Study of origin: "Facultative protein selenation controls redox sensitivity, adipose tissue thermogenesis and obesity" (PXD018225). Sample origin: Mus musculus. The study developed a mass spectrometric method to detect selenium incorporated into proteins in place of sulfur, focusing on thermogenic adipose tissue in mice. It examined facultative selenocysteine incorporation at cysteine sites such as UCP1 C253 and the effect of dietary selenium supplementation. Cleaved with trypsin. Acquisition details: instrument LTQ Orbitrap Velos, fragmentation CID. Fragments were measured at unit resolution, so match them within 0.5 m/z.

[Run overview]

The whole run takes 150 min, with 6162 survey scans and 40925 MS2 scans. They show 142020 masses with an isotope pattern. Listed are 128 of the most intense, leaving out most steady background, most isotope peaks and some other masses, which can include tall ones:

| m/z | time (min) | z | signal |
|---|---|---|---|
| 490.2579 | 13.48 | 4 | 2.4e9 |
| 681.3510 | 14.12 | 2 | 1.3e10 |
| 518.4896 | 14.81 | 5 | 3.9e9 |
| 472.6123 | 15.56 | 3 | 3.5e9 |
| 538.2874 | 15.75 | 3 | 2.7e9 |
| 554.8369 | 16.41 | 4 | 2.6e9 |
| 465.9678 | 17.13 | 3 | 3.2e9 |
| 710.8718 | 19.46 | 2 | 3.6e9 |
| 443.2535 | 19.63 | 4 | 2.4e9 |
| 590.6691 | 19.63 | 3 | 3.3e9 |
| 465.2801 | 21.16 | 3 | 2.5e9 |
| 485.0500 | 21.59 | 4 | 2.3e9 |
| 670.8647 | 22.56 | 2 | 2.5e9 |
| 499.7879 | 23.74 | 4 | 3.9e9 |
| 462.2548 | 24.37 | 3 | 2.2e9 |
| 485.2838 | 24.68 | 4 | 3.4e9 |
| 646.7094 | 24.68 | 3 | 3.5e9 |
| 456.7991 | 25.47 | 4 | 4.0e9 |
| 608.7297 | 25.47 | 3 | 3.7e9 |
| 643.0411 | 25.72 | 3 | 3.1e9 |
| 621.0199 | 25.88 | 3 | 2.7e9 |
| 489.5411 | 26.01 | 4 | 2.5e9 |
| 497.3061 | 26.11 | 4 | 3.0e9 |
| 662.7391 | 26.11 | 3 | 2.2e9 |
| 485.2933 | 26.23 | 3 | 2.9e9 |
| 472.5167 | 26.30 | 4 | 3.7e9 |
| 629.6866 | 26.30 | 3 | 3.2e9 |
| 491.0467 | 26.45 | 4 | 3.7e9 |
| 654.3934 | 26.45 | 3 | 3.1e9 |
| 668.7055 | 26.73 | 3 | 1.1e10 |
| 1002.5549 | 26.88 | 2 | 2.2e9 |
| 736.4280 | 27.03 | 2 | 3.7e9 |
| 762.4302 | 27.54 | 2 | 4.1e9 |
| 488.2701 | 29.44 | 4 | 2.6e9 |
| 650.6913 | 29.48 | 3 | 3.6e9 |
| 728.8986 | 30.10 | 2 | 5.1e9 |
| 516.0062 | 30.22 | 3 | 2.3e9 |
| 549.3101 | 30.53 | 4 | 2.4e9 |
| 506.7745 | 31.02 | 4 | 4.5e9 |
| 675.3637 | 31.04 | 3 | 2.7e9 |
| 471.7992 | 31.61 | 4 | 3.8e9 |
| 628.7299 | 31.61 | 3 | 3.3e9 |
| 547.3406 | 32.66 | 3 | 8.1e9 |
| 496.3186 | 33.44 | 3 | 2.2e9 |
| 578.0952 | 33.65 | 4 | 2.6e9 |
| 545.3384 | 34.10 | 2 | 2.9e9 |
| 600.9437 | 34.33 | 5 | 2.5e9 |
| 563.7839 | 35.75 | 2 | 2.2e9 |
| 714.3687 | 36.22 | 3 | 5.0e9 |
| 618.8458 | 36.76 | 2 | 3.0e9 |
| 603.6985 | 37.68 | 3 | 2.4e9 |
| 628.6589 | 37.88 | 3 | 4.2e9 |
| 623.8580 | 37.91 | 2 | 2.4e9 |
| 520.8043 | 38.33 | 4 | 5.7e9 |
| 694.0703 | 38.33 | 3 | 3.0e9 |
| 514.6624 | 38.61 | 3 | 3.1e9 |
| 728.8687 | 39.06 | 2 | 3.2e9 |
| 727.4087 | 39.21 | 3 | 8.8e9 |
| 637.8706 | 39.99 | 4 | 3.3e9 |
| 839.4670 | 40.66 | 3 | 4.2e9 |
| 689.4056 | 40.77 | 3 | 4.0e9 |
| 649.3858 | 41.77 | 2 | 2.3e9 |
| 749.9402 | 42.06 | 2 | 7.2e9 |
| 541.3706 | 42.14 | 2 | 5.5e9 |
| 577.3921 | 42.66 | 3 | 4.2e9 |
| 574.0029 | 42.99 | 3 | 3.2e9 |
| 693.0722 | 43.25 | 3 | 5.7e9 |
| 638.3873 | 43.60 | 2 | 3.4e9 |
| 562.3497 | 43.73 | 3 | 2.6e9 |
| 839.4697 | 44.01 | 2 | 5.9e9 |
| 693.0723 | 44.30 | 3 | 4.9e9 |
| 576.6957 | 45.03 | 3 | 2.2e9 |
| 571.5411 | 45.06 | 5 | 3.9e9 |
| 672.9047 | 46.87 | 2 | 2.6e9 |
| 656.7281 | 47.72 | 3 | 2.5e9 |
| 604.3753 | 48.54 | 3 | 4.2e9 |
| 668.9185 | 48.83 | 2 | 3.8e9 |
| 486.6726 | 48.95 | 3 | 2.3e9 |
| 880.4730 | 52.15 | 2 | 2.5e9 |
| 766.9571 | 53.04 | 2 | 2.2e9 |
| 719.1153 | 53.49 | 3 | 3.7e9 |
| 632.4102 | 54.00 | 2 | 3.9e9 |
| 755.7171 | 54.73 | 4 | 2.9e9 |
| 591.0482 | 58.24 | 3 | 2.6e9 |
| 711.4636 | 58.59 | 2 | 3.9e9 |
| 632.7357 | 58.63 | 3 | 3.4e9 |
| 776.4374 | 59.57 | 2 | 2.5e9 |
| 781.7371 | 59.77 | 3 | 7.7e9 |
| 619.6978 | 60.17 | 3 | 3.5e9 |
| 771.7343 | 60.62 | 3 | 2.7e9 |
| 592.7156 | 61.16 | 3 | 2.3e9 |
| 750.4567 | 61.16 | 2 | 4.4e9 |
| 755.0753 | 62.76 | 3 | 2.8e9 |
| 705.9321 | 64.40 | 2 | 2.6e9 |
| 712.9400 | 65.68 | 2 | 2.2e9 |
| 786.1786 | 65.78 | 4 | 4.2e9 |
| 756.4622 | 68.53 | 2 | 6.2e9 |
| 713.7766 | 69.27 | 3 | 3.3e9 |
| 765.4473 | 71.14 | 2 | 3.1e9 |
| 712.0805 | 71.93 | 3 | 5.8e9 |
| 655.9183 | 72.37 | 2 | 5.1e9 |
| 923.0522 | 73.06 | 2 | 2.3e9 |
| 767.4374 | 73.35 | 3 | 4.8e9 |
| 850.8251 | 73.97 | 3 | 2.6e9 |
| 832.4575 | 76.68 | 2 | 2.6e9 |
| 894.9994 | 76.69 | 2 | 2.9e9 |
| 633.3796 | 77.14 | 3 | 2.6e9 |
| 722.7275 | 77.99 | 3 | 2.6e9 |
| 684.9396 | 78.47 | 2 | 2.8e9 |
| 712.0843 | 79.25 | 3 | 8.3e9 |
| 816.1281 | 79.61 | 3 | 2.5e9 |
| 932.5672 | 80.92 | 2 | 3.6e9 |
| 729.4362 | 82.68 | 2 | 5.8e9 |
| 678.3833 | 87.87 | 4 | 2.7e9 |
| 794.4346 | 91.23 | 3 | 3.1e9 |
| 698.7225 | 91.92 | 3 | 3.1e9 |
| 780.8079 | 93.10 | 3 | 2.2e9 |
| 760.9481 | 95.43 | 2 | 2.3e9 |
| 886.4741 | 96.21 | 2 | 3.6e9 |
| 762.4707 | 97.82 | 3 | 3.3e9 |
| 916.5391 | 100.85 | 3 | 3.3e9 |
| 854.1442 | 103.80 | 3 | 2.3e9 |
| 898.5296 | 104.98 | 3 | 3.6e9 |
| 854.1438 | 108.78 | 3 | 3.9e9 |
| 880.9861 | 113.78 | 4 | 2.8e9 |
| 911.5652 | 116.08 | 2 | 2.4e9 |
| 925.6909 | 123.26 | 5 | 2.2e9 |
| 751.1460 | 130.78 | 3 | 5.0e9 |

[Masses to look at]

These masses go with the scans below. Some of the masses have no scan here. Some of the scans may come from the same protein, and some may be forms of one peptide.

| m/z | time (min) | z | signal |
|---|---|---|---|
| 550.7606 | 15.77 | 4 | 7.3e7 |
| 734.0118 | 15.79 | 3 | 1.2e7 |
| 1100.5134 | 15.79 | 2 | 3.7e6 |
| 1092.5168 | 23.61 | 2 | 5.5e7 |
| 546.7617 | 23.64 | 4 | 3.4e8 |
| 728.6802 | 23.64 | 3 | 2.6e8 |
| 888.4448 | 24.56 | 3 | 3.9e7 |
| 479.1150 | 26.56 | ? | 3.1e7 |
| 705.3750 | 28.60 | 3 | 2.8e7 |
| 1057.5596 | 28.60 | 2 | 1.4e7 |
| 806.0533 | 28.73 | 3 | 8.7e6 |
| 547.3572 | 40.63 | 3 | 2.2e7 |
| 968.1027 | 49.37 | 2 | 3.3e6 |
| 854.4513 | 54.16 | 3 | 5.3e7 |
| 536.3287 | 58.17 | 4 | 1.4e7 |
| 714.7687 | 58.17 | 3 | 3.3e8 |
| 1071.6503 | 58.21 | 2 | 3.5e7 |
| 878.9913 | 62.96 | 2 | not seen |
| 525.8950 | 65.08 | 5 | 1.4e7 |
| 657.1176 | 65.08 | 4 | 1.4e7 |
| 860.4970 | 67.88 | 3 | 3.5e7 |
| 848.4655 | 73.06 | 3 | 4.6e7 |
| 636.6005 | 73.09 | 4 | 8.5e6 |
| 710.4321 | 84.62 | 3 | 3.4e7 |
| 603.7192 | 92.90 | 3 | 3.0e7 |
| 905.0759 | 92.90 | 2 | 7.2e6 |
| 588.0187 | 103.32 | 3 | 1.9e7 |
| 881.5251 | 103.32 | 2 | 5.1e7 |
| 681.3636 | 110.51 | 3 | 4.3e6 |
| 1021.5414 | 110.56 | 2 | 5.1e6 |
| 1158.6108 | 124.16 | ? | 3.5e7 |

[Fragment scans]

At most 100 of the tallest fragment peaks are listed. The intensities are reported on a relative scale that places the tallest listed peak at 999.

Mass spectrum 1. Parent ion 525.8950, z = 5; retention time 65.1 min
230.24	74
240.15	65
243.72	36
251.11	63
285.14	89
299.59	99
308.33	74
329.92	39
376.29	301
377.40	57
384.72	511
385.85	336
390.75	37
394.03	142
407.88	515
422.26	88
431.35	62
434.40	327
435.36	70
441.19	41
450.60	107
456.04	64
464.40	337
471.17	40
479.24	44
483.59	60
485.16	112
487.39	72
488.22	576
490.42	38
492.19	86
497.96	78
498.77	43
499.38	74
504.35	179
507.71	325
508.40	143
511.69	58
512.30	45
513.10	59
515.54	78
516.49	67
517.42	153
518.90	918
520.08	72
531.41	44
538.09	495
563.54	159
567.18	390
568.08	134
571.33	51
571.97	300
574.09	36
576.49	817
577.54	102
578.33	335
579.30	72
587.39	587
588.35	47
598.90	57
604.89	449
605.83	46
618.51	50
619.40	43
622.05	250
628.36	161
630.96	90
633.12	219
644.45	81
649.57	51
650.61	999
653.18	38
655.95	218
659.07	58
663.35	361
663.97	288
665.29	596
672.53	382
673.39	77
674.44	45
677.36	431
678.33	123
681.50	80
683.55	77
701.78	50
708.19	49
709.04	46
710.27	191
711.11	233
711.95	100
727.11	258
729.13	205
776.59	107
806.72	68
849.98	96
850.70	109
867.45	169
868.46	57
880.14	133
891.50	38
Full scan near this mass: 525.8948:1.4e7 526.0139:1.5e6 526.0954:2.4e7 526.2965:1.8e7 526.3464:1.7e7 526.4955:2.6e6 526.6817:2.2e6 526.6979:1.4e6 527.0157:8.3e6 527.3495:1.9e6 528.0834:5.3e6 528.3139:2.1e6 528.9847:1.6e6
Fragment assignments:
y(1) 376.29
y(1) iso1 377.40
b(5)^2+ 407.88
b(2) 431.35
y(5)^2+ 434.40
b(6)^2+ 464.40
y(10)^3+ 485.16
y(2) 504.35
b(7)^2+ or b(12)^3+ 538.09
y(12)^3+ 567.18
y(7)^2+ 576.49
b(3) 578.33
b(3) iso1 579.30
b(8)^2+ or b(13)^3+ 587.39
y(13)^3+ 604.89
b(9)-H2O^2+ 622.05
b(9)^2+ 630.96
y(8)^2+ or y(3) 633.12
y(14)^3+ 650.61
b(15)^3+ 665.29
b(4) 677.36
b(4) iso1 678.33
b(10)^2+ 681.50
y(10)^2+ 727.11
b(11)-H2O^2+ 729.13
y(11)^2+ 776.59
y(12)^2+ 849.98
y(5) 867.45
y(5) iso1 868.46
b(13)^2+ 880.14
Likeliest peptide: (tmt)-SNFVHLFVSTLHFPHEQK(tmt)
Confidence: almost certain
Runners-up: n/a

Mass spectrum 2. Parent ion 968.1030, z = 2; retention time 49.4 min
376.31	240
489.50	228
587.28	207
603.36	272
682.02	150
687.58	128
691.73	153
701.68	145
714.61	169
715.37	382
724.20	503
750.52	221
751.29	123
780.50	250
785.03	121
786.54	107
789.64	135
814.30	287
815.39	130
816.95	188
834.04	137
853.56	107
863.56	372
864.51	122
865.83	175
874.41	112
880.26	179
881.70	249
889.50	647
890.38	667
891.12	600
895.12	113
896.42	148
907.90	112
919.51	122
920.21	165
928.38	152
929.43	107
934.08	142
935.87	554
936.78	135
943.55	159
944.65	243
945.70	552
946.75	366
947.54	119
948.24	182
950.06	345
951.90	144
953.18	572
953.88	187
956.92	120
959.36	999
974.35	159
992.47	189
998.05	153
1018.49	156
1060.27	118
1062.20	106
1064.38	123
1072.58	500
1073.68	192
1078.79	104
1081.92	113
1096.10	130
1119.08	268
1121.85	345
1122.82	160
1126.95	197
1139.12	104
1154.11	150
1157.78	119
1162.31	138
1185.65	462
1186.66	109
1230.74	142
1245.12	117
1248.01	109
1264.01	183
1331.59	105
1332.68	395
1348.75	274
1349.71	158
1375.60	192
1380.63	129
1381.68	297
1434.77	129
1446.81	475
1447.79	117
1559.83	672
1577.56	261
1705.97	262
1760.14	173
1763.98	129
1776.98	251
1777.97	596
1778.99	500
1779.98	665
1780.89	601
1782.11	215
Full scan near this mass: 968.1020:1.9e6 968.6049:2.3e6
Fragment assignments:
y(1) 376.31
b(1) 587.28
y(3) 603.36
b(2) 715.37
y(4) 750.52
a(3) 786.54
y(5) 863.56
y(5) iso1 864.51
b(4) 943.55
p-H2O^2+ 959.36
y(6) 992.47
b(5) 1072.58
b(5) iso1 1073.68
b(6) 1185.65
b(6) iso1 1186.66
b(7) 1332.68
y(9) 1348.75
y(9) iso1 1349.71
b(8) 1446.81
b(8) iso1 1447.79
b(9) 1559.83
Likeliest peptide: (tmt)-K(tmt)QVEEIFNLK(tmt)
Confidence: almost certain
Runners-up: n/a

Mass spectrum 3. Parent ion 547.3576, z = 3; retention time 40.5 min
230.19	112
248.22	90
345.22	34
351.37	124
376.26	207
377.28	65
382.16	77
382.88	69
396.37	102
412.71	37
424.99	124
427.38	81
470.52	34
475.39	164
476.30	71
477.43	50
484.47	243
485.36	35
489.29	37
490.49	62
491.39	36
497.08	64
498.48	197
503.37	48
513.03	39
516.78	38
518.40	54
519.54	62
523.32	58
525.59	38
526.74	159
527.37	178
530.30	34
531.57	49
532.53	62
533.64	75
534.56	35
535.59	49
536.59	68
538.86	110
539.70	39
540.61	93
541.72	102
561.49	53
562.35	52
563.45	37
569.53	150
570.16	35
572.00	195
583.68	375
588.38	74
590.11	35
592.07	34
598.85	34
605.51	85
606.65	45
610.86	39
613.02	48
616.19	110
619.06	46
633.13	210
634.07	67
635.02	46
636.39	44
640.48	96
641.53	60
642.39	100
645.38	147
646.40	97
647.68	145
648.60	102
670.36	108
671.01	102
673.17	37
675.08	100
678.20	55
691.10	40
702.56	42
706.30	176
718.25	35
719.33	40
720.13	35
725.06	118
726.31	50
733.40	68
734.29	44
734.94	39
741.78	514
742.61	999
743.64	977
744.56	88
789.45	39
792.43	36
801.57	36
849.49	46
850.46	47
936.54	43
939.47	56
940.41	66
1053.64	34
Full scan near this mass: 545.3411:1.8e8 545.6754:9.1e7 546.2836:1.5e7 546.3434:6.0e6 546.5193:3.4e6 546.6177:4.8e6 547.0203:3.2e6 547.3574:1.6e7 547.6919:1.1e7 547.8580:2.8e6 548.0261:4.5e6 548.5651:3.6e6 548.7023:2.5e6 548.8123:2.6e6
Fragment assignments:
y(1) 376.26
y(1) iso1 377.28
b(3)^2+ 396.37
b(4)^2+ 424.99
y(2) 475.39
y(2) iso1 476.30
b(5)^2+ 498.48
b(6)^2+ 526.74
p-H2O^3+ 541.72
b(7)^2+ 583.68
y(3) 588.38
b(8)^2+ 633.13
y(4) 645.38
y(5) 792.43
y(6) 849.49
y(8) 1053.64
Likeliest peptide: (tmt)-K(tmt)GFGFGLVK(tmt)
Confidence: almost certain
Runners-up: n/a

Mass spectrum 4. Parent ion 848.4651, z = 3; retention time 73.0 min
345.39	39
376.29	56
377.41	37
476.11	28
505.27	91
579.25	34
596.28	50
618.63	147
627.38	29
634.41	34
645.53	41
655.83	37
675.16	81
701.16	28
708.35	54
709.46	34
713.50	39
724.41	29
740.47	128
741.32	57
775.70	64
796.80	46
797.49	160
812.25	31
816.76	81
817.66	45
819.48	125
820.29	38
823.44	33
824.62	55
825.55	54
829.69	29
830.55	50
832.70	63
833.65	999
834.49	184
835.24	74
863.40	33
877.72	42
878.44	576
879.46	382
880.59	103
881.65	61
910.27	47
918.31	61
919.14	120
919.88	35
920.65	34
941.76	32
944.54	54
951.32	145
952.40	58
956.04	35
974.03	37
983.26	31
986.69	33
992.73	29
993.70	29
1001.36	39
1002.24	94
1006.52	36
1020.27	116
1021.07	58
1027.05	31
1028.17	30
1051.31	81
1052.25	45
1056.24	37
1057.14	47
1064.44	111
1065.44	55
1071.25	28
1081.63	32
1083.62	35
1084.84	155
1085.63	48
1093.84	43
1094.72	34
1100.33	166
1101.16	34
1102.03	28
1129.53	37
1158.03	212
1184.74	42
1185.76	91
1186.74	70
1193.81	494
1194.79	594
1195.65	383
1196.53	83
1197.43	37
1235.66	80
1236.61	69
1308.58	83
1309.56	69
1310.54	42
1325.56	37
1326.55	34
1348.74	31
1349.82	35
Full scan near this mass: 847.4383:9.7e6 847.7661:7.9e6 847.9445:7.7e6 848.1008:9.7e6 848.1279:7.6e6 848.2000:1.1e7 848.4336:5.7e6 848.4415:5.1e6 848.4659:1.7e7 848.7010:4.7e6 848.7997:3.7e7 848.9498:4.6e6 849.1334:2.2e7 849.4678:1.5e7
Fragment assignments:
y(1) 376.29
y(2) 505.27
b(3) 579.25
y(6)^2+ 618.63
y(3) 634.41
y(7)^2+ 675.16
b(4) 708.35
y(8)^2+ 740.47
b(10)^2+ 833.65
y(5) 878.44
y(5) iso1 879.46
b(6) 951.32
b(6) iso1 952.40
b(13)^2+ 1020.27
b(7) 1064.44
b(7) iso1 1065.44
b(14)^2+ 1084.84
y(14)^2+ 1100.33
y(6) 1235.66
y(6) iso1 1236.61
b(9) 1308.58
b(9) iso1 1309.56
y(7) 1348.74
Likeliest peptide: (tmt)-DSFENELMIK(tmt)PFEEK(tmt)
Confidence: almost certain
Runners-up: n/a

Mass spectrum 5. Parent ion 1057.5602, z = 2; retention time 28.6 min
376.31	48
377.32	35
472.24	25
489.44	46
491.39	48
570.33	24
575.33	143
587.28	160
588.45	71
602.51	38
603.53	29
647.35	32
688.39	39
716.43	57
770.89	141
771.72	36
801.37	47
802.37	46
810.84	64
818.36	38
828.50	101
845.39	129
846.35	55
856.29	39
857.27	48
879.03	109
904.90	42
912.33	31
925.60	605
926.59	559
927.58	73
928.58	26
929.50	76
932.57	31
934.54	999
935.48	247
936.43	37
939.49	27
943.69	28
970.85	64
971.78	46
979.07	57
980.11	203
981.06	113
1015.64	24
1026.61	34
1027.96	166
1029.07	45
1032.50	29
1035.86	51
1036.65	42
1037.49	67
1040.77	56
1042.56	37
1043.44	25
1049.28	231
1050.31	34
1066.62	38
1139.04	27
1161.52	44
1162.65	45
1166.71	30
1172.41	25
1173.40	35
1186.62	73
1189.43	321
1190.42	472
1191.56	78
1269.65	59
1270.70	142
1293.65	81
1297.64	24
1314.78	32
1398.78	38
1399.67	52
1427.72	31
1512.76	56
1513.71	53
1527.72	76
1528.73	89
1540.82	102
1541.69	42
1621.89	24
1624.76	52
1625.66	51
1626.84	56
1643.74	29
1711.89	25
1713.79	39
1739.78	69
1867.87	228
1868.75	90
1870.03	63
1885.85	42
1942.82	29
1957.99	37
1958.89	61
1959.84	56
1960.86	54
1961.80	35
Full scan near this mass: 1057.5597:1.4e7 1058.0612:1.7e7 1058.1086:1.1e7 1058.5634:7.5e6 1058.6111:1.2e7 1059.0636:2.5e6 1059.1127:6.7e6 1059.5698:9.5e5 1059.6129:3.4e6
Fragment assignments:
y(1) 376.31
b(2) 472.24
y(2) 489.44
b(3)-NH3 570.33
b(3) 587.28
b(3) iso1 588.45
y(3) 602.51
a(4) 688.39
b(4) 716.43
y(5) 828.50
b(5) 845.39
b(5) iso1 846.35
y(6) 925.60
a(7) 1032.50
y(7)-NH3 1037.49
p-NH3^2+ 1049.28
a(8) 1161.52
b(8)-NH3 1172.41
b(8) 1189.43
y(10) 1398.78
b(11) 1512.76
b(11) iso1 1513.71
y(11) 1527.72
y(11) iso1 1528.73
y(12)-H2O 1624.76
Likeliest peptide: (tmt)-NQDEESQEPPELLK(tmt)
Confidence: almost certain
Runners-up: n/a

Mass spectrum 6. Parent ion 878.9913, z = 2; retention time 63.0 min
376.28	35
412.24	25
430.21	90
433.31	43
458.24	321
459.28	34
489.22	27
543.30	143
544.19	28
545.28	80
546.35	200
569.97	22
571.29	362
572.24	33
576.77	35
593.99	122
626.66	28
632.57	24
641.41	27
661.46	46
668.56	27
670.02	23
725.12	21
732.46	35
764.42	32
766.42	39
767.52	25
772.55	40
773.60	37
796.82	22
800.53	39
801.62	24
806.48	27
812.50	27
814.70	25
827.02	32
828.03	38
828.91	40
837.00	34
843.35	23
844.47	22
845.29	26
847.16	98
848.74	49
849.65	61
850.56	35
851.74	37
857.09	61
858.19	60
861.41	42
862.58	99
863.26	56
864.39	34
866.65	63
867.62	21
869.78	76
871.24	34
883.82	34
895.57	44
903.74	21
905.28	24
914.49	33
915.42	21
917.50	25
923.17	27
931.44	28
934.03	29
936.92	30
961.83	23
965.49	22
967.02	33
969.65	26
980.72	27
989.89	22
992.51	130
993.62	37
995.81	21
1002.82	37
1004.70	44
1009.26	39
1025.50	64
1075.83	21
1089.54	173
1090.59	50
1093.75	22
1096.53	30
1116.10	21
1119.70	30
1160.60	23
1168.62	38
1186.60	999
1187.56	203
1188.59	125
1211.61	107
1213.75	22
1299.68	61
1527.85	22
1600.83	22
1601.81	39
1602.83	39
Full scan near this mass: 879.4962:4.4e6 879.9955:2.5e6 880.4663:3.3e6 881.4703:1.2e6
Fragment assignments:
y(1) 376.28
a(1) 430.21
y(2) 433.31
b(1) 458.24
b(1) iso1 459.28
a(2) 543.30
y(8)^2+ 545.28
y(3) 546.35
b(2) 571.29
b(2) iso1 572.24
y(9)^2+ 593.99
y(4) 661.46
y(5) 732.46
b(5) 862.58
y(6) 895.57
y(7) 992.51
y(7) iso1 993.62
b(6) 1025.50
y(8) 1089.54
y(8) iso1 1090.59
b(7) 1096.53
y(9)-H2O 1168.62
y(9) 1186.60
y(9) iso1 1187.56
b(8) 1211.61
y(10) 1299.68
Likeliest peptide: (tmt)-C(nem)IPPPYADLGK(tmt)
Confidence: almost certain
Runners-up: n/a

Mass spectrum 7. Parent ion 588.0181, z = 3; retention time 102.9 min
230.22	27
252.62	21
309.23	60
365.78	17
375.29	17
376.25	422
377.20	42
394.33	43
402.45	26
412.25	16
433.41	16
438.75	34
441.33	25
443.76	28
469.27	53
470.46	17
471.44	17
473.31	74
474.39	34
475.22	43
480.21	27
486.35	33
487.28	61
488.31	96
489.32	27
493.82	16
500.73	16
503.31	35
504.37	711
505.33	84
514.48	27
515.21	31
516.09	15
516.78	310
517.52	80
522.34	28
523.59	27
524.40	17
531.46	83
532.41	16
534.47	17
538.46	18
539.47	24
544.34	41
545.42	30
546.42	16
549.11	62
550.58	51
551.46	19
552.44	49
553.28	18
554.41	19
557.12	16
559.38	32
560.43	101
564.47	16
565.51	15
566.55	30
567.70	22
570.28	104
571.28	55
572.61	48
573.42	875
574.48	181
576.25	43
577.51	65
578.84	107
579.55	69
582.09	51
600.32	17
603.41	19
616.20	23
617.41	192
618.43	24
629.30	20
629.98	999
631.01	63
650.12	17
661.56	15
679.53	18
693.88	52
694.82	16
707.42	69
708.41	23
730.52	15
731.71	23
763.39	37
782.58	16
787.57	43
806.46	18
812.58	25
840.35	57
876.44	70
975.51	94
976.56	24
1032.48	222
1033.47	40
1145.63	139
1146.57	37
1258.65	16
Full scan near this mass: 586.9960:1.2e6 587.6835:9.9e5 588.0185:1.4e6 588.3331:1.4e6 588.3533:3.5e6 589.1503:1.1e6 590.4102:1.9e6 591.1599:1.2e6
Fragment assignments:
y(2)^2+ 252.62
y(1) 376.25
y(1) iso1 377.20
y(5)^2+ 394.33
b(5)^2+ 438.75
y(6)^2+ 443.76
y(2)-H2O 486.35
b(6)^2+ 488.31
y(2) 504.37
y(2) iso1 505.33
b(2) 515.21
b(7)^2+ 516.78
b(8)^2+ 573.42
b(3) 616.20
y(3) 617.41
y(3) iso1 618.43
b(9)^2+ 629.98
b(10)^2+ 693.88
b(4) 763.39
y(5) 787.57
b(5) 876.44
b(6) 975.51
b(6) iso1 976.56
b(7) 1032.48
b(7) iso1 1033.47
b(8) 1145.63
b(8) iso1 1146.57
Likeliest peptide: (tmt)-GC(nem)TFLVGLIQK(tmt)
Confidence: almost certain
Runners-up: n/a

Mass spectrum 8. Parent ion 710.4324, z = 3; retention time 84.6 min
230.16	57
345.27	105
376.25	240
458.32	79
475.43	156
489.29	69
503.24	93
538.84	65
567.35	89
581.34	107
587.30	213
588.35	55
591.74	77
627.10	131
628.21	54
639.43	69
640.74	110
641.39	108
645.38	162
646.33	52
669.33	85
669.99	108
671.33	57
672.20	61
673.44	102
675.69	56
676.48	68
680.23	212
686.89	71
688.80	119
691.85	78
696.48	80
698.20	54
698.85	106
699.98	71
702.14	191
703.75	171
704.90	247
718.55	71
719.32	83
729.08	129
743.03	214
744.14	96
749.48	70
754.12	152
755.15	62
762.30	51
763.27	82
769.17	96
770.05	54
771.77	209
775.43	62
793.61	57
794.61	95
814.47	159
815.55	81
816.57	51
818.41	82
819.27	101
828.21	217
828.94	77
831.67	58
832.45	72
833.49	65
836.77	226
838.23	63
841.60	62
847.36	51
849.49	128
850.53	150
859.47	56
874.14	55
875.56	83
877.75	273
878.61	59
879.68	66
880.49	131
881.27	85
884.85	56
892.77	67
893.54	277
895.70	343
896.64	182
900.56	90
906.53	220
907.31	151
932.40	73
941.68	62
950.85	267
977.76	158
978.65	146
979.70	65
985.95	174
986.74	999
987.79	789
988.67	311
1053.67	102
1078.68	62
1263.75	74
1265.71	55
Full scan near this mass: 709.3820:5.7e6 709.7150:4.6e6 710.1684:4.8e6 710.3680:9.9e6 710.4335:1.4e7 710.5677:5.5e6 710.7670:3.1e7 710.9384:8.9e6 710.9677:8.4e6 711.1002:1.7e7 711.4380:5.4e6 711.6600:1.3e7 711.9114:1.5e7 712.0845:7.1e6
Against scan 3, the neutral mass is about 489.22 Da heavier. Recurring here: scan 3's y(1), y(2), y(4), y(6) and y(8). Moved by the same mass, divided by the ion's charge: that scan's b(3)^2+ to 640.74 (b(7)^2+ here), b(4)^2+ to 669.33 (b(8)^2+ here), b(5)^2+ to 743.03 (b(9)^2+ here), b(6)^2+ to 771.77 (b(10)^2+ here), b(8)^2+ to 877.75 (b(12)^2+ here).
Fragment assignments:
b(1) 345.27
y(1) 376.25
y(2) 475.43
b(5)^2+ 538.84
b(6)^2+ 567.35
b(3)-H2O 587.30
b(7)^2+ 640.74
y(4) 645.38
y(4) iso1 646.33
b(8)^2+ 669.33
b(4) 719.32
b(9)^2+ 743.03
y(10)^2+ 763.27
b(10)^2+ 771.77
y(5)-NH3 775.43
y(11)^2+ 836.77
y(6) 849.49
b(12)^2+ 877.75
y(12)^2+ 893.54
y(8) 1053.67
Likeliest peptide: (tmt)-DIFNK(tmt)GFGFGLVK(tmt)
Confidence: almost certain
Runners-up: n/a

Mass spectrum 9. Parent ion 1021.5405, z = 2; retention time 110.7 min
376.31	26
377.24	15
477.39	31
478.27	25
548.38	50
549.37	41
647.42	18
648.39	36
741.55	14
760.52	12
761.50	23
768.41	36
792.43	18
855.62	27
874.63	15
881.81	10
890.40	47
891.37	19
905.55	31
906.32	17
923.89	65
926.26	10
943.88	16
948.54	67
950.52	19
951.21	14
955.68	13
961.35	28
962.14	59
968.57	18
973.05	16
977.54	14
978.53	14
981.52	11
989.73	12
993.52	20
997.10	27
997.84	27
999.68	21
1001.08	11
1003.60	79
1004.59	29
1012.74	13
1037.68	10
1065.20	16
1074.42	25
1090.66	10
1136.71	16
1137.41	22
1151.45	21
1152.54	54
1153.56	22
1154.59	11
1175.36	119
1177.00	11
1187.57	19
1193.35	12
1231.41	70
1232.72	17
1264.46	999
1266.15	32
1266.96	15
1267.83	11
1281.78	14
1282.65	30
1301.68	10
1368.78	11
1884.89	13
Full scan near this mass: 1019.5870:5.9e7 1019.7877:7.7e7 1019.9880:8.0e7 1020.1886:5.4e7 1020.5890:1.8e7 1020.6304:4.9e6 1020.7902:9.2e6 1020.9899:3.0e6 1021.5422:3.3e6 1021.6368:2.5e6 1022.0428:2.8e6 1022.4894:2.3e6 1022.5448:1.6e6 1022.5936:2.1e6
Fragment assignments:
y(1) 376.31
y(5) 855.62
b(5) 890.40
b(5) iso1 891.37
b(6) 961.35
b(7) 1074.42
y(8) 1152.54
y(8) iso1 1153.56
Likeliest peptide: (tmt)-SC(nem)ETDALINFFAK(tmt)
Confidence: highly likely
Runners-up: n/a

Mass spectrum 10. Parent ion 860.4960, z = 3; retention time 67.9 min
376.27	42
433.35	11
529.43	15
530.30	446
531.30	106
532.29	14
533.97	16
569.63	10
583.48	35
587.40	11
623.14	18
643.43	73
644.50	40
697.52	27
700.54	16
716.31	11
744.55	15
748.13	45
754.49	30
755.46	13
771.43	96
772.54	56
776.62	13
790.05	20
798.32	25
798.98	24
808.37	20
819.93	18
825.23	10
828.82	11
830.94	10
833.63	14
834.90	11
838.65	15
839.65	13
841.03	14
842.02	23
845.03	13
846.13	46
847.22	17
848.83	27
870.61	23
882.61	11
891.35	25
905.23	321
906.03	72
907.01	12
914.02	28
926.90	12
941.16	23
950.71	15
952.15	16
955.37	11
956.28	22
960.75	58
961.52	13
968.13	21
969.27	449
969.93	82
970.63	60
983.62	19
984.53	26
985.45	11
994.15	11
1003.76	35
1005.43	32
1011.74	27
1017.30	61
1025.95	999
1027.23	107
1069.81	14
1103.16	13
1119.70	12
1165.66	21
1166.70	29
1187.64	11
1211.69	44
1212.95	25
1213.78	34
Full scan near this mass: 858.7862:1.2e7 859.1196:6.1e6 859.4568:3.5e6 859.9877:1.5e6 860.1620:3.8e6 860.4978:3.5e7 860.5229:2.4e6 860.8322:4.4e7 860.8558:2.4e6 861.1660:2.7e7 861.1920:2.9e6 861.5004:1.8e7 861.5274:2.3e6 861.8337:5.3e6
Fragment assignments:
y(1) 376.27
y(3) 530.30
y(3) iso1 531.30
b(7)^2+ 583.48
y(4) 643.43
y(4) iso1 644.50
b(8)^2+ 697.52
b(9)^2+ 748.13
y(5)-NH3 754.49
y(5)-NH3 iso1 755.46
y(5) 771.43
y(5) iso1 772.54
b(10)^2+ 798.32
y(6) 870.61
b(12)^2+ 905.23
b(13)^2+ 969.27
y(7) 984.53
y(7) iso1 985.45
b(14)^2+ 1025.95
b(7) 1165.66
Likeliest peptide: (tmt)-K(tmt)FFAGGVC(nem)TTNVQIPGK(tmt)
Confidence: almost certain
Runners-up: n/a

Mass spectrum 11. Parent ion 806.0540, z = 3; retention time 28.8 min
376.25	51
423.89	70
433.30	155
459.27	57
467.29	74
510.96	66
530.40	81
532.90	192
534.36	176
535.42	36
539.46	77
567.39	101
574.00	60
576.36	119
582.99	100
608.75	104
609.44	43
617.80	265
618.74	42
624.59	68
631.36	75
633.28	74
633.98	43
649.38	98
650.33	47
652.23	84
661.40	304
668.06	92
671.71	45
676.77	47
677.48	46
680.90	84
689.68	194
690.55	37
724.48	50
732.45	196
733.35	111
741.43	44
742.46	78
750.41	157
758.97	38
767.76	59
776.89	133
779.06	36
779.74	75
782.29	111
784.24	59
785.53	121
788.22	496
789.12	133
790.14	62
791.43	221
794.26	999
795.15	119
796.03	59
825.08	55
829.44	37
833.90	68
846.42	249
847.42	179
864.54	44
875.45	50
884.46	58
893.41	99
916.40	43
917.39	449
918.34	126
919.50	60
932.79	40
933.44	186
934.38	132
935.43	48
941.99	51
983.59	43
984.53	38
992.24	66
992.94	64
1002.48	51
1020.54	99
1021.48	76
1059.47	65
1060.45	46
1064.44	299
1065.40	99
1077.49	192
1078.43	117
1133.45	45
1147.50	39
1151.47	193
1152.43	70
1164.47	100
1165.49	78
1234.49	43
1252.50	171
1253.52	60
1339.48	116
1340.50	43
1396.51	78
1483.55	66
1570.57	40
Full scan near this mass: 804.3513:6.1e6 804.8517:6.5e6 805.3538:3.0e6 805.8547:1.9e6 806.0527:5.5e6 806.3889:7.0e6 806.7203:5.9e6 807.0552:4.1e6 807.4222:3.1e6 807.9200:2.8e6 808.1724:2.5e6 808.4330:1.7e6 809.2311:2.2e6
Fragment assignments:
y(1) 376.25
y(2) 433.30
y(9)-H2O^2+ 530.40
b(7)^2+ 532.90
y(3) 534.36
y(3) iso1 535.42
y(9)^2+ 539.46
b(8)^2+ 576.36
y(10)^2+ 582.99
b(9)-H2O^2+ 617.80
y(4)-H2O 631.36
y(11)^2+ 633.28
y(4) 649.38
y(4) iso1 650.33
b(10)-H2O^2+ 661.40
y(12)^2+ 676.77
b(11)-H2O^2+ 689.68
y(5)-H2O 732.45
y(5) 750.41
b(13)^2+ 776.89
b(5) 788.22
b(5) iso1 789.12
b(14)^2+ 833.90
y(6)-H2O 846.42
y(16)^2+ 893.41
y(7)-NH3 916.40
b(6) 917.39
b(6) iso1 918.34
y(7) 933.44
y(7) iso1 934.38
b(16)^2+ 941.99
y(8)-H2O 1002.48
y(8) 1020.54
y(8) iso1 1021.48
y(9)-H2O 1059.47
b(7) 1064.44
b(7) iso1 1065.40
y(9) 1077.49
y(9) iso1 1078.43
b(8)-H2O 1133.45
y(10)-NH3 1147.50
b(8) 1151.47
b(8) iso1 1152.43
y(10) 1164.47
y(10) iso1 1165.49
b(9)-H2O 1234.49
b(9) 1252.50
b(9) iso1 1253.52
b(10) 1339.48
b(10) iso1 1340.50
b(11) 1396.51
b(12) 1483.55
Likeliest peptide: (tmt)-SC(nem)SGVEFSTSGSS(-h2o)NTDTGK(tmt)
Confidence: more likely than not
Runners-up: (tmt)-SC(nem)SGVEFSTSGSSNT(-h2o)DTGK(tmt) [less likely]
Localization is not certain.

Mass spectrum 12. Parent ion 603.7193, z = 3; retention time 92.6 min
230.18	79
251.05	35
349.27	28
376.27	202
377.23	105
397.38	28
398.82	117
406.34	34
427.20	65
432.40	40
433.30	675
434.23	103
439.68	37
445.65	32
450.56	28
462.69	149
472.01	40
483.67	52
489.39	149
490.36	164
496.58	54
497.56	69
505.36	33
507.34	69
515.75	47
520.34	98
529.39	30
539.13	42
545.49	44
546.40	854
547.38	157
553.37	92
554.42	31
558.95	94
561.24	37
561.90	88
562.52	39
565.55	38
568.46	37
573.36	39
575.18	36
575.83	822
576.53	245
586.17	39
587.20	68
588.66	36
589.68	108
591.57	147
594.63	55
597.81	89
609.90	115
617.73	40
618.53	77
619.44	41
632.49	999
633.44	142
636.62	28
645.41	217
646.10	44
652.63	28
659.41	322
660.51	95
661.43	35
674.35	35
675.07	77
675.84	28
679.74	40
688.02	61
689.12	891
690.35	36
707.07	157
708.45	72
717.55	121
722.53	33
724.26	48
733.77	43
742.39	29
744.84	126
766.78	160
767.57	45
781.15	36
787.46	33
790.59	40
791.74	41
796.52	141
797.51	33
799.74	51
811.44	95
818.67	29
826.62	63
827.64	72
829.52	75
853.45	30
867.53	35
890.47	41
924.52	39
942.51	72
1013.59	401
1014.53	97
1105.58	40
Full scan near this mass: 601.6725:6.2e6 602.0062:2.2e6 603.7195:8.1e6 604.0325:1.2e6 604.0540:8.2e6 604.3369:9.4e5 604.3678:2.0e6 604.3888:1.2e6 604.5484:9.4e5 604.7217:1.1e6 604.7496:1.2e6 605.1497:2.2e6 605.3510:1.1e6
Fragment assignments:
y(1) 376.27
y(5)^2+ 398.82
y(2) 433.30
b(7)-H2O^2+ 462.69
y(3)-NH3 529.39
y(3) 546.40
y(3) iso1 547.38
b(9)^2+ 575.83
p-H2O^3+ 597.81
b(10)^2+ 632.49
y(4) 659.41
y(4) iso1 660.51
b(11)^2+ 689.12
b(12)^2+ 717.55
b(5) 742.39
y(5) 796.52
y(5) iso1 797.51
b(6)-H2O 811.44
b(6) 829.52
y(6) 867.53
b(7) 942.51
b(8) 1013.59
b(8) iso1 1014.53
Likeliest peptide: (tmt)-VVNLSSIAHLIGK(tmt)
Confidence: almost certain
Runners-up: n/a

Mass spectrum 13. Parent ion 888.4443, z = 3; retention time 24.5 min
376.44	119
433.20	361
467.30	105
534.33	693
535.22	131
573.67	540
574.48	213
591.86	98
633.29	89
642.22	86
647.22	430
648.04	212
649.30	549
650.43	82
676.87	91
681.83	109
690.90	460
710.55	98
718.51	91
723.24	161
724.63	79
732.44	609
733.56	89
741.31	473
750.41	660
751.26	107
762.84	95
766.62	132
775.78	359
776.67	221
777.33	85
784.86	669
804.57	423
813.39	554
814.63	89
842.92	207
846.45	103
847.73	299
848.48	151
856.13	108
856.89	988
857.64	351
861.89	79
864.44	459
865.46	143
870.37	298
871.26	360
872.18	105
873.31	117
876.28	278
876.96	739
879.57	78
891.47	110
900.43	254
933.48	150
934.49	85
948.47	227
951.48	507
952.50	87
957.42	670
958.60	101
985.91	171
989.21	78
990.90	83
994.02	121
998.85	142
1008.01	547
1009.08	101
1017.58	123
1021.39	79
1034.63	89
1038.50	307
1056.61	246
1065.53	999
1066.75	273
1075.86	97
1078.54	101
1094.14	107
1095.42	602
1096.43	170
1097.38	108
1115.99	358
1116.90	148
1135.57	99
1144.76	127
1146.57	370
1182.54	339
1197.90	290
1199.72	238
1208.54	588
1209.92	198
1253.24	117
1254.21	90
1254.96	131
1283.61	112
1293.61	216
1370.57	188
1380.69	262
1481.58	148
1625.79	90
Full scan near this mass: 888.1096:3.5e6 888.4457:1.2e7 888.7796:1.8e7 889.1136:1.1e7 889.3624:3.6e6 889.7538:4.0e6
Fragment assignments:
y(2) 433.20
y(3) 534.33
y(3) iso1 535.22
b(8)^2+ 573.67
y(10)^2+ 591.86
y(11)^2+ 642.22
b(9)^2+ 647.22
y(4) 649.30
y(4) iso1 650.43
b(10)-H2O^2+ 681.83
b(10)^2+ 690.90
b(11)^2+ 741.31
y(5) 750.41
y(5) iso1 751.26
b(12)^2+ 784.86
b(13)-H2O^2+ 804.57
b(13)^2+ 813.39
y(6)-H2O 846.45
b(14)^2+ 856.89
y(6) 864.44
y(6) iso1 865.46
y(15)^2+ 873.31
b(15)-H2O^2+ 891.47
b(15)^2+ or b(6)-H2O 900.43
y(7)-H2O 933.48
b(16)-H2O^2+ 948.47
y(7) 951.48
y(7) iso1 952.50
b(16)^2+ 957.42
b(17)^2+ 1008.01
b(7) 1017.58
y(8)-NH3 1021.39
y(8) 1038.50
b(18)-H2O^2+ 1056.61
b(18)^2+ 1065.53
y(9)-NH3 1078.54
y(19)-H2O^2+ 1094.14
y(9) 1095.42
y(9) iso1 1096.43
b(19)^2+ 1115.99
b(20)-H2O^2+ 1135.57
b(20)^2+ 1144.76
b(8) 1146.57
y(10) 1182.54
y(11) 1283.61
b(9) 1293.61
y(12) 1370.57
b(10) 1380.69
b(13) 1625.79
Likeliest peptide: TK(tmt)SC(nem)SGVEFSTSGSSNTDTGK(tmt)
Confidence: more likely than not
Runners-up: K(tmt)TSC(nem)SGVEFSTSGSSNTDTGK(tmt) [less likely]
The order of two neighbouring residues is in doubt.

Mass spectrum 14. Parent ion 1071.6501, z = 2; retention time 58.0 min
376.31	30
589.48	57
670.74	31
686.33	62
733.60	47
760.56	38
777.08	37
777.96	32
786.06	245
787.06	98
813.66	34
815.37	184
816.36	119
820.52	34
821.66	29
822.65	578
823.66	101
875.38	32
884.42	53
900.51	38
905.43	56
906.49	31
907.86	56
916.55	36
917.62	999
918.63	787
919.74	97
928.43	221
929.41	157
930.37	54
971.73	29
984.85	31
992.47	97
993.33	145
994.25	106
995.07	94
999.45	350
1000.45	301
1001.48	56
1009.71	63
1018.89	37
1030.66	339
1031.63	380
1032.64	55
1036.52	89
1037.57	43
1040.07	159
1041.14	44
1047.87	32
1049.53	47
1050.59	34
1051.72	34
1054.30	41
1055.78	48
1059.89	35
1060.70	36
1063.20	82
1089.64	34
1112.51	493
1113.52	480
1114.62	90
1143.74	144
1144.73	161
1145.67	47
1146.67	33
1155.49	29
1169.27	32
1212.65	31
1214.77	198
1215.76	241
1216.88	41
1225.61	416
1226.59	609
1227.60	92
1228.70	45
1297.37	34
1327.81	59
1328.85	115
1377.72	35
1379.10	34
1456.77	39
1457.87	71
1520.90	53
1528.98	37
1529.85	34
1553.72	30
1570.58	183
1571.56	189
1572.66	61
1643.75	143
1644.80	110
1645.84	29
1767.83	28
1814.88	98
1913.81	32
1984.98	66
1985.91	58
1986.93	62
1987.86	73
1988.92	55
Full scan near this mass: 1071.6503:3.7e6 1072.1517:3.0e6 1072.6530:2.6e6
Fragment assignments:
y(1) 376.31
b(3) 686.33
y(2) 733.60
b(4) 815.37
b(4) iso1 816.36
y(3) 820.52
y(4) 917.62
b(5) 928.43
b(5) iso1 929.41
b(6) 999.45
y(5) 1030.66
b(7) 1112.51
y(6) 1143.74
y(7) 1214.77
b(8) 1225.61
y(8) 1327.81
Likeliest peptide: (tmt)-VC(nem)EEIAIIPSK(tmt)K(tmt)
Confidence: almost certain
Runners-up: n/a

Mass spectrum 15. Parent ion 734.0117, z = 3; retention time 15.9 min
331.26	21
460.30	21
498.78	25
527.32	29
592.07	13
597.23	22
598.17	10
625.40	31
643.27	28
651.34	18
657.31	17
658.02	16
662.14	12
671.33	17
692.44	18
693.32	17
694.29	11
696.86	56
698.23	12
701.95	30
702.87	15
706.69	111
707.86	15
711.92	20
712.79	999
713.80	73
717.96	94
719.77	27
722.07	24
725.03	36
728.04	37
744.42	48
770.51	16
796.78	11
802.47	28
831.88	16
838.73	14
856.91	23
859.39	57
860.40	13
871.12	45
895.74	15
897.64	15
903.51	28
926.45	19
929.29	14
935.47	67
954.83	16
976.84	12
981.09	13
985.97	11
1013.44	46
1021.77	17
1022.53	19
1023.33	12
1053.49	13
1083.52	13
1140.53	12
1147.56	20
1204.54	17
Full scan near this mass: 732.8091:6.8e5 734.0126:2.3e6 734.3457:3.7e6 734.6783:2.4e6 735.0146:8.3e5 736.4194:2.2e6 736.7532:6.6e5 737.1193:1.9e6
Fragment assignments:
y(3) 331.26
y(4) 460.30
y(8)^2+ 498.78
y(9)^2+ 527.32
y(5) 597.23
y(5) iso1 598.17
b(4)-H2O 625.40
b(10)-H2O^2+ 719.77
p-H2O^3+ 728.04
y(6) 744.42
b(11)^2+ 802.47
y(7) 859.39
y(7) iso1 860.40
b(12)^2+ 871.12
b(13)^2+ 935.47
b(15)^2+ 1013.44
b(7) 1147.56
Likeliest peptide: (tmt)-ITQAC(nem)M(ox)EGHDFHEGVR
Confidence: almost certain
Runners-up: n/a

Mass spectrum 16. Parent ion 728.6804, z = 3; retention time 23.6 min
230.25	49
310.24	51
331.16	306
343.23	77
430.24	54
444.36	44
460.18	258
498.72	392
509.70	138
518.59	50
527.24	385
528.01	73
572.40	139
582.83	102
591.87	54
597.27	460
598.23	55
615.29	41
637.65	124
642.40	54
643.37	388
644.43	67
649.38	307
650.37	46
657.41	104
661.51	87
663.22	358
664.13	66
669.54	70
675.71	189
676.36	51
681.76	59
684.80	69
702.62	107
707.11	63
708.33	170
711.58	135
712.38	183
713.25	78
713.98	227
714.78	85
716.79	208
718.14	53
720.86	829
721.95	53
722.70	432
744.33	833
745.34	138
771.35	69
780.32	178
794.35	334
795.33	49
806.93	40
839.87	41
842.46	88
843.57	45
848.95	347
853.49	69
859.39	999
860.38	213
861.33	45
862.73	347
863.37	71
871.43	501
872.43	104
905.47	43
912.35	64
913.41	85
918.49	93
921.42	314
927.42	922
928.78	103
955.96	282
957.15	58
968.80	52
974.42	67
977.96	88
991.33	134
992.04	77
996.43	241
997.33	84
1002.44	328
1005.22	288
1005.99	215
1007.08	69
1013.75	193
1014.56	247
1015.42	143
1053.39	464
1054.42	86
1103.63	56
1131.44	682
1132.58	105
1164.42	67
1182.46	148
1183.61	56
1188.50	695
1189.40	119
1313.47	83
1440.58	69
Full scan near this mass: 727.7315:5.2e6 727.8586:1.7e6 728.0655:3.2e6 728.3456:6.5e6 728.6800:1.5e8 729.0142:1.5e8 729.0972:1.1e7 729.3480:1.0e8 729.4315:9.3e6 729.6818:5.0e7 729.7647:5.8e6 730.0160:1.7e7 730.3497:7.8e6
Compared with scan 15, the neutral mass is about 15.99 Da lighter. Shared peaks include that scan's y(3), y(4), y(5), y(6), y(7), y(8)^2+ and y(9)^2+. Shifted by that mass, divided by the ion's charge: scan 15's b(7) to 1131.44, b(11)^2+ to 794.35, b(12)^2+ to 862.73, b(13)^2+ to 927.42, b(15)^2+ to 1005.22.
Fragment assignments:
y(3) 331.16
b(1) 343.23
y(7)^2+ 430.24
b(2) 444.36
y(4) 460.18
y(8)^2+ 498.72
y(9)^2+ 527.24
b(3) 572.40
y(10)-H2O^2+ 582.83
y(10)^2+ 591.87
y(5) 597.27
y(5) iso1 598.23
b(14)^3+ 637.65
b(4) 643.37
b(4) iso1 644.43
y(11)^2+ 657.41
b(9)^2+ 663.22
b(10)^2+ 720.86
p-H2O^3+ 722.70
y(6) 744.33
y(6) iso1 745.34
y(12)^2+ 771.35
b(11)^2+ 794.35
y(13)^2+ 806.93
b(5)-H2O 853.49
y(7) 859.39
y(7) iso1 860.38
b(12)^2+ 862.73
b(5) 871.43
b(5) iso1 872.43
y(15)-H2O^2+ 912.35
b(13)-H2O^2+ 918.49
y(15)^2+ 921.42
b(13)^2+ 927.42
b(14)^2+ 955.96
a(6) 974.42
y(8) 996.43
y(8) iso1 997.33
b(6) 1002.44
b(15)^2+ 1005.22
y(9) 1053.39
y(9) iso1 1054.42
b(7) 1131.44
b(7) iso1 1132.58
y(10)-H2O 1164.42
y(10) 1182.46
y(10) iso1 1183.61
b(8) 1188.50
b(8) iso1 1189.40
y(11) 1313.47
b(10) 1440.58
Likeliest peptide: (tmt)-ITQAC(nem)MEGHDFHEGVR
Confidence: almost certain
Runners-up: n/a

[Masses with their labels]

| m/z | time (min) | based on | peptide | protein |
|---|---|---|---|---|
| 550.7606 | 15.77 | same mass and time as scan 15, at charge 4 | (tmt)-ITQAC(nem)M(ox)EGHDFHEGVR | Hibch |
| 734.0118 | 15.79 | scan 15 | (tmt)-ITQAC(nem)M(ox)EGHDFHEGVR | Hibch |
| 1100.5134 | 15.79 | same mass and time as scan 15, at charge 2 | (tmt)-ITQAC(nem)M(ox)EGHDFHEGVR | Hibch |
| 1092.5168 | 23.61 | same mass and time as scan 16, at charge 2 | (tmt)-ITQAC(nem)MEGHDFHEGVR | Hibch |
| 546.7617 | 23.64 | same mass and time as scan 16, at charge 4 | (tmt)-ITQAC(nem)MEGHDFHEGVR | Hibch |
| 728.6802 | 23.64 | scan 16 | (tmt)-ITQAC(nem)MEGHDFHEGVR | Hibch |
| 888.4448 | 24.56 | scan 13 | TK(tmt)SC(nem)SGVEFSTSGSSNTDTGK(tmt) (uncertain) | Vdac2, if the peptide is right |
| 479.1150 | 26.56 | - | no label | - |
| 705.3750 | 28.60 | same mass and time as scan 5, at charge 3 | (tmt)-NQDEESQEPPELLK(tmt) | Abcf1 |
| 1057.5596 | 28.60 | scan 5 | (tmt)-NQDEESQEPPELLK(tmt) | Abcf1 |
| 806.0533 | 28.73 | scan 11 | (tmt)-SC(nem)SGVEFSTSGSS(-h2o)NTDTGK(tmt) (site uncertain) | Vdac2 |
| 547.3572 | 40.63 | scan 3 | (tmt)-K(tmt)GFGFGLVK(tmt) | Vdac2 |
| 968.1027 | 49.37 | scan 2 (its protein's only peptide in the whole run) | (tmt)-K(tmt)QVEEIFNLK(tmt) | Gtf2i (rests on one peptide) |
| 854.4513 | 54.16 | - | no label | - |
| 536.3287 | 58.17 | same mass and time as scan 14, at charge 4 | (tmt)-VC(nem)EEIAIIPSK(tmt)K(tmt) | Rps17 |
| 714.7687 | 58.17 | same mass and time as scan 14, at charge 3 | (tmt)-VC(nem)EEIAIIPSK(tmt)K(tmt) | Rps17 |
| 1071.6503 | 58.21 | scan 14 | (tmt)-VC(nem)EEIAIIPSK(tmt)K(tmt) | Rps17 |
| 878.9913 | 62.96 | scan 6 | (tmt)-C(nem)IPPPYADLGK(tmt) | Vdac2 |
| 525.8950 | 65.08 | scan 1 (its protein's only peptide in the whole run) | (tmt)-SNFVHLFVSTLHFPHEQK(tmt) | Tor1b (rests on one peptide) |
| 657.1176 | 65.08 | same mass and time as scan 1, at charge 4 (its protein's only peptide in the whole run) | (tmt)-SNFVHLFVSTLHFPHEQK(tmt) | Tor1b (rests on one peptide) |
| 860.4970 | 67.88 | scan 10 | (tmt)-K(tmt)FFAGGVC(nem)TTNVQIPGK(tmt) | Rdh12 |
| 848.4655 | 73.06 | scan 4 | (tmt)-DSFENELMIK(tmt)PFEEK(tmt) | Dock10 |
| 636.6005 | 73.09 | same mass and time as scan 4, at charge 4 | (tmt)-DSFENELMIK(tmt)PFEEK(tmt) | Dock10 |
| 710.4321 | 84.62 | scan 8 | (tmt)-DIFNK(tmt)GFGFGLVK(tmt) | Vdac2 |
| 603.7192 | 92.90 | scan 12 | (tmt)-VVNLSSIAHLIGK(tmt) | Rdh12 |
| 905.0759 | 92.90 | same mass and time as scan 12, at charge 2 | (tmt)-VVNLSSIAHLIGK(tmt) | Rdh12 |
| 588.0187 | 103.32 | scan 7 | (tmt)-GC(nem)TFLVGLIQK(tmt) | Capn2 |
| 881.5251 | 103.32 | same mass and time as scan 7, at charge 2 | (tmt)-GC(nem)TFLVGLIQK(tmt) | Capn2 |
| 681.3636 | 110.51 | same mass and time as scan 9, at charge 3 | (tmt)-SC(nem)ETDALINFFAK(tmt) | Sec24d |
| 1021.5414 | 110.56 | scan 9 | (tmt)-SC(nem)ETDALINFFAK(tmt) | Sec24d |
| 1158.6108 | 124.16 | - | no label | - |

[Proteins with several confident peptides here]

- Scans 3, 6, 8 and 11: 4 peptides of Non-selective voltage-gated ion channel VDAC2 (Vdac2, Q60930). These scans cover residues 14-24, 28-40 and 47-65 of its 295 residues. Scan 13 may belong here too.
- Scans 10 and 12: 2 peptides of Retinol dehydrogenase 12 (Rdh12, Q8BYK4). These scans cover residues 24-40 and 170-182 of its 316 residues.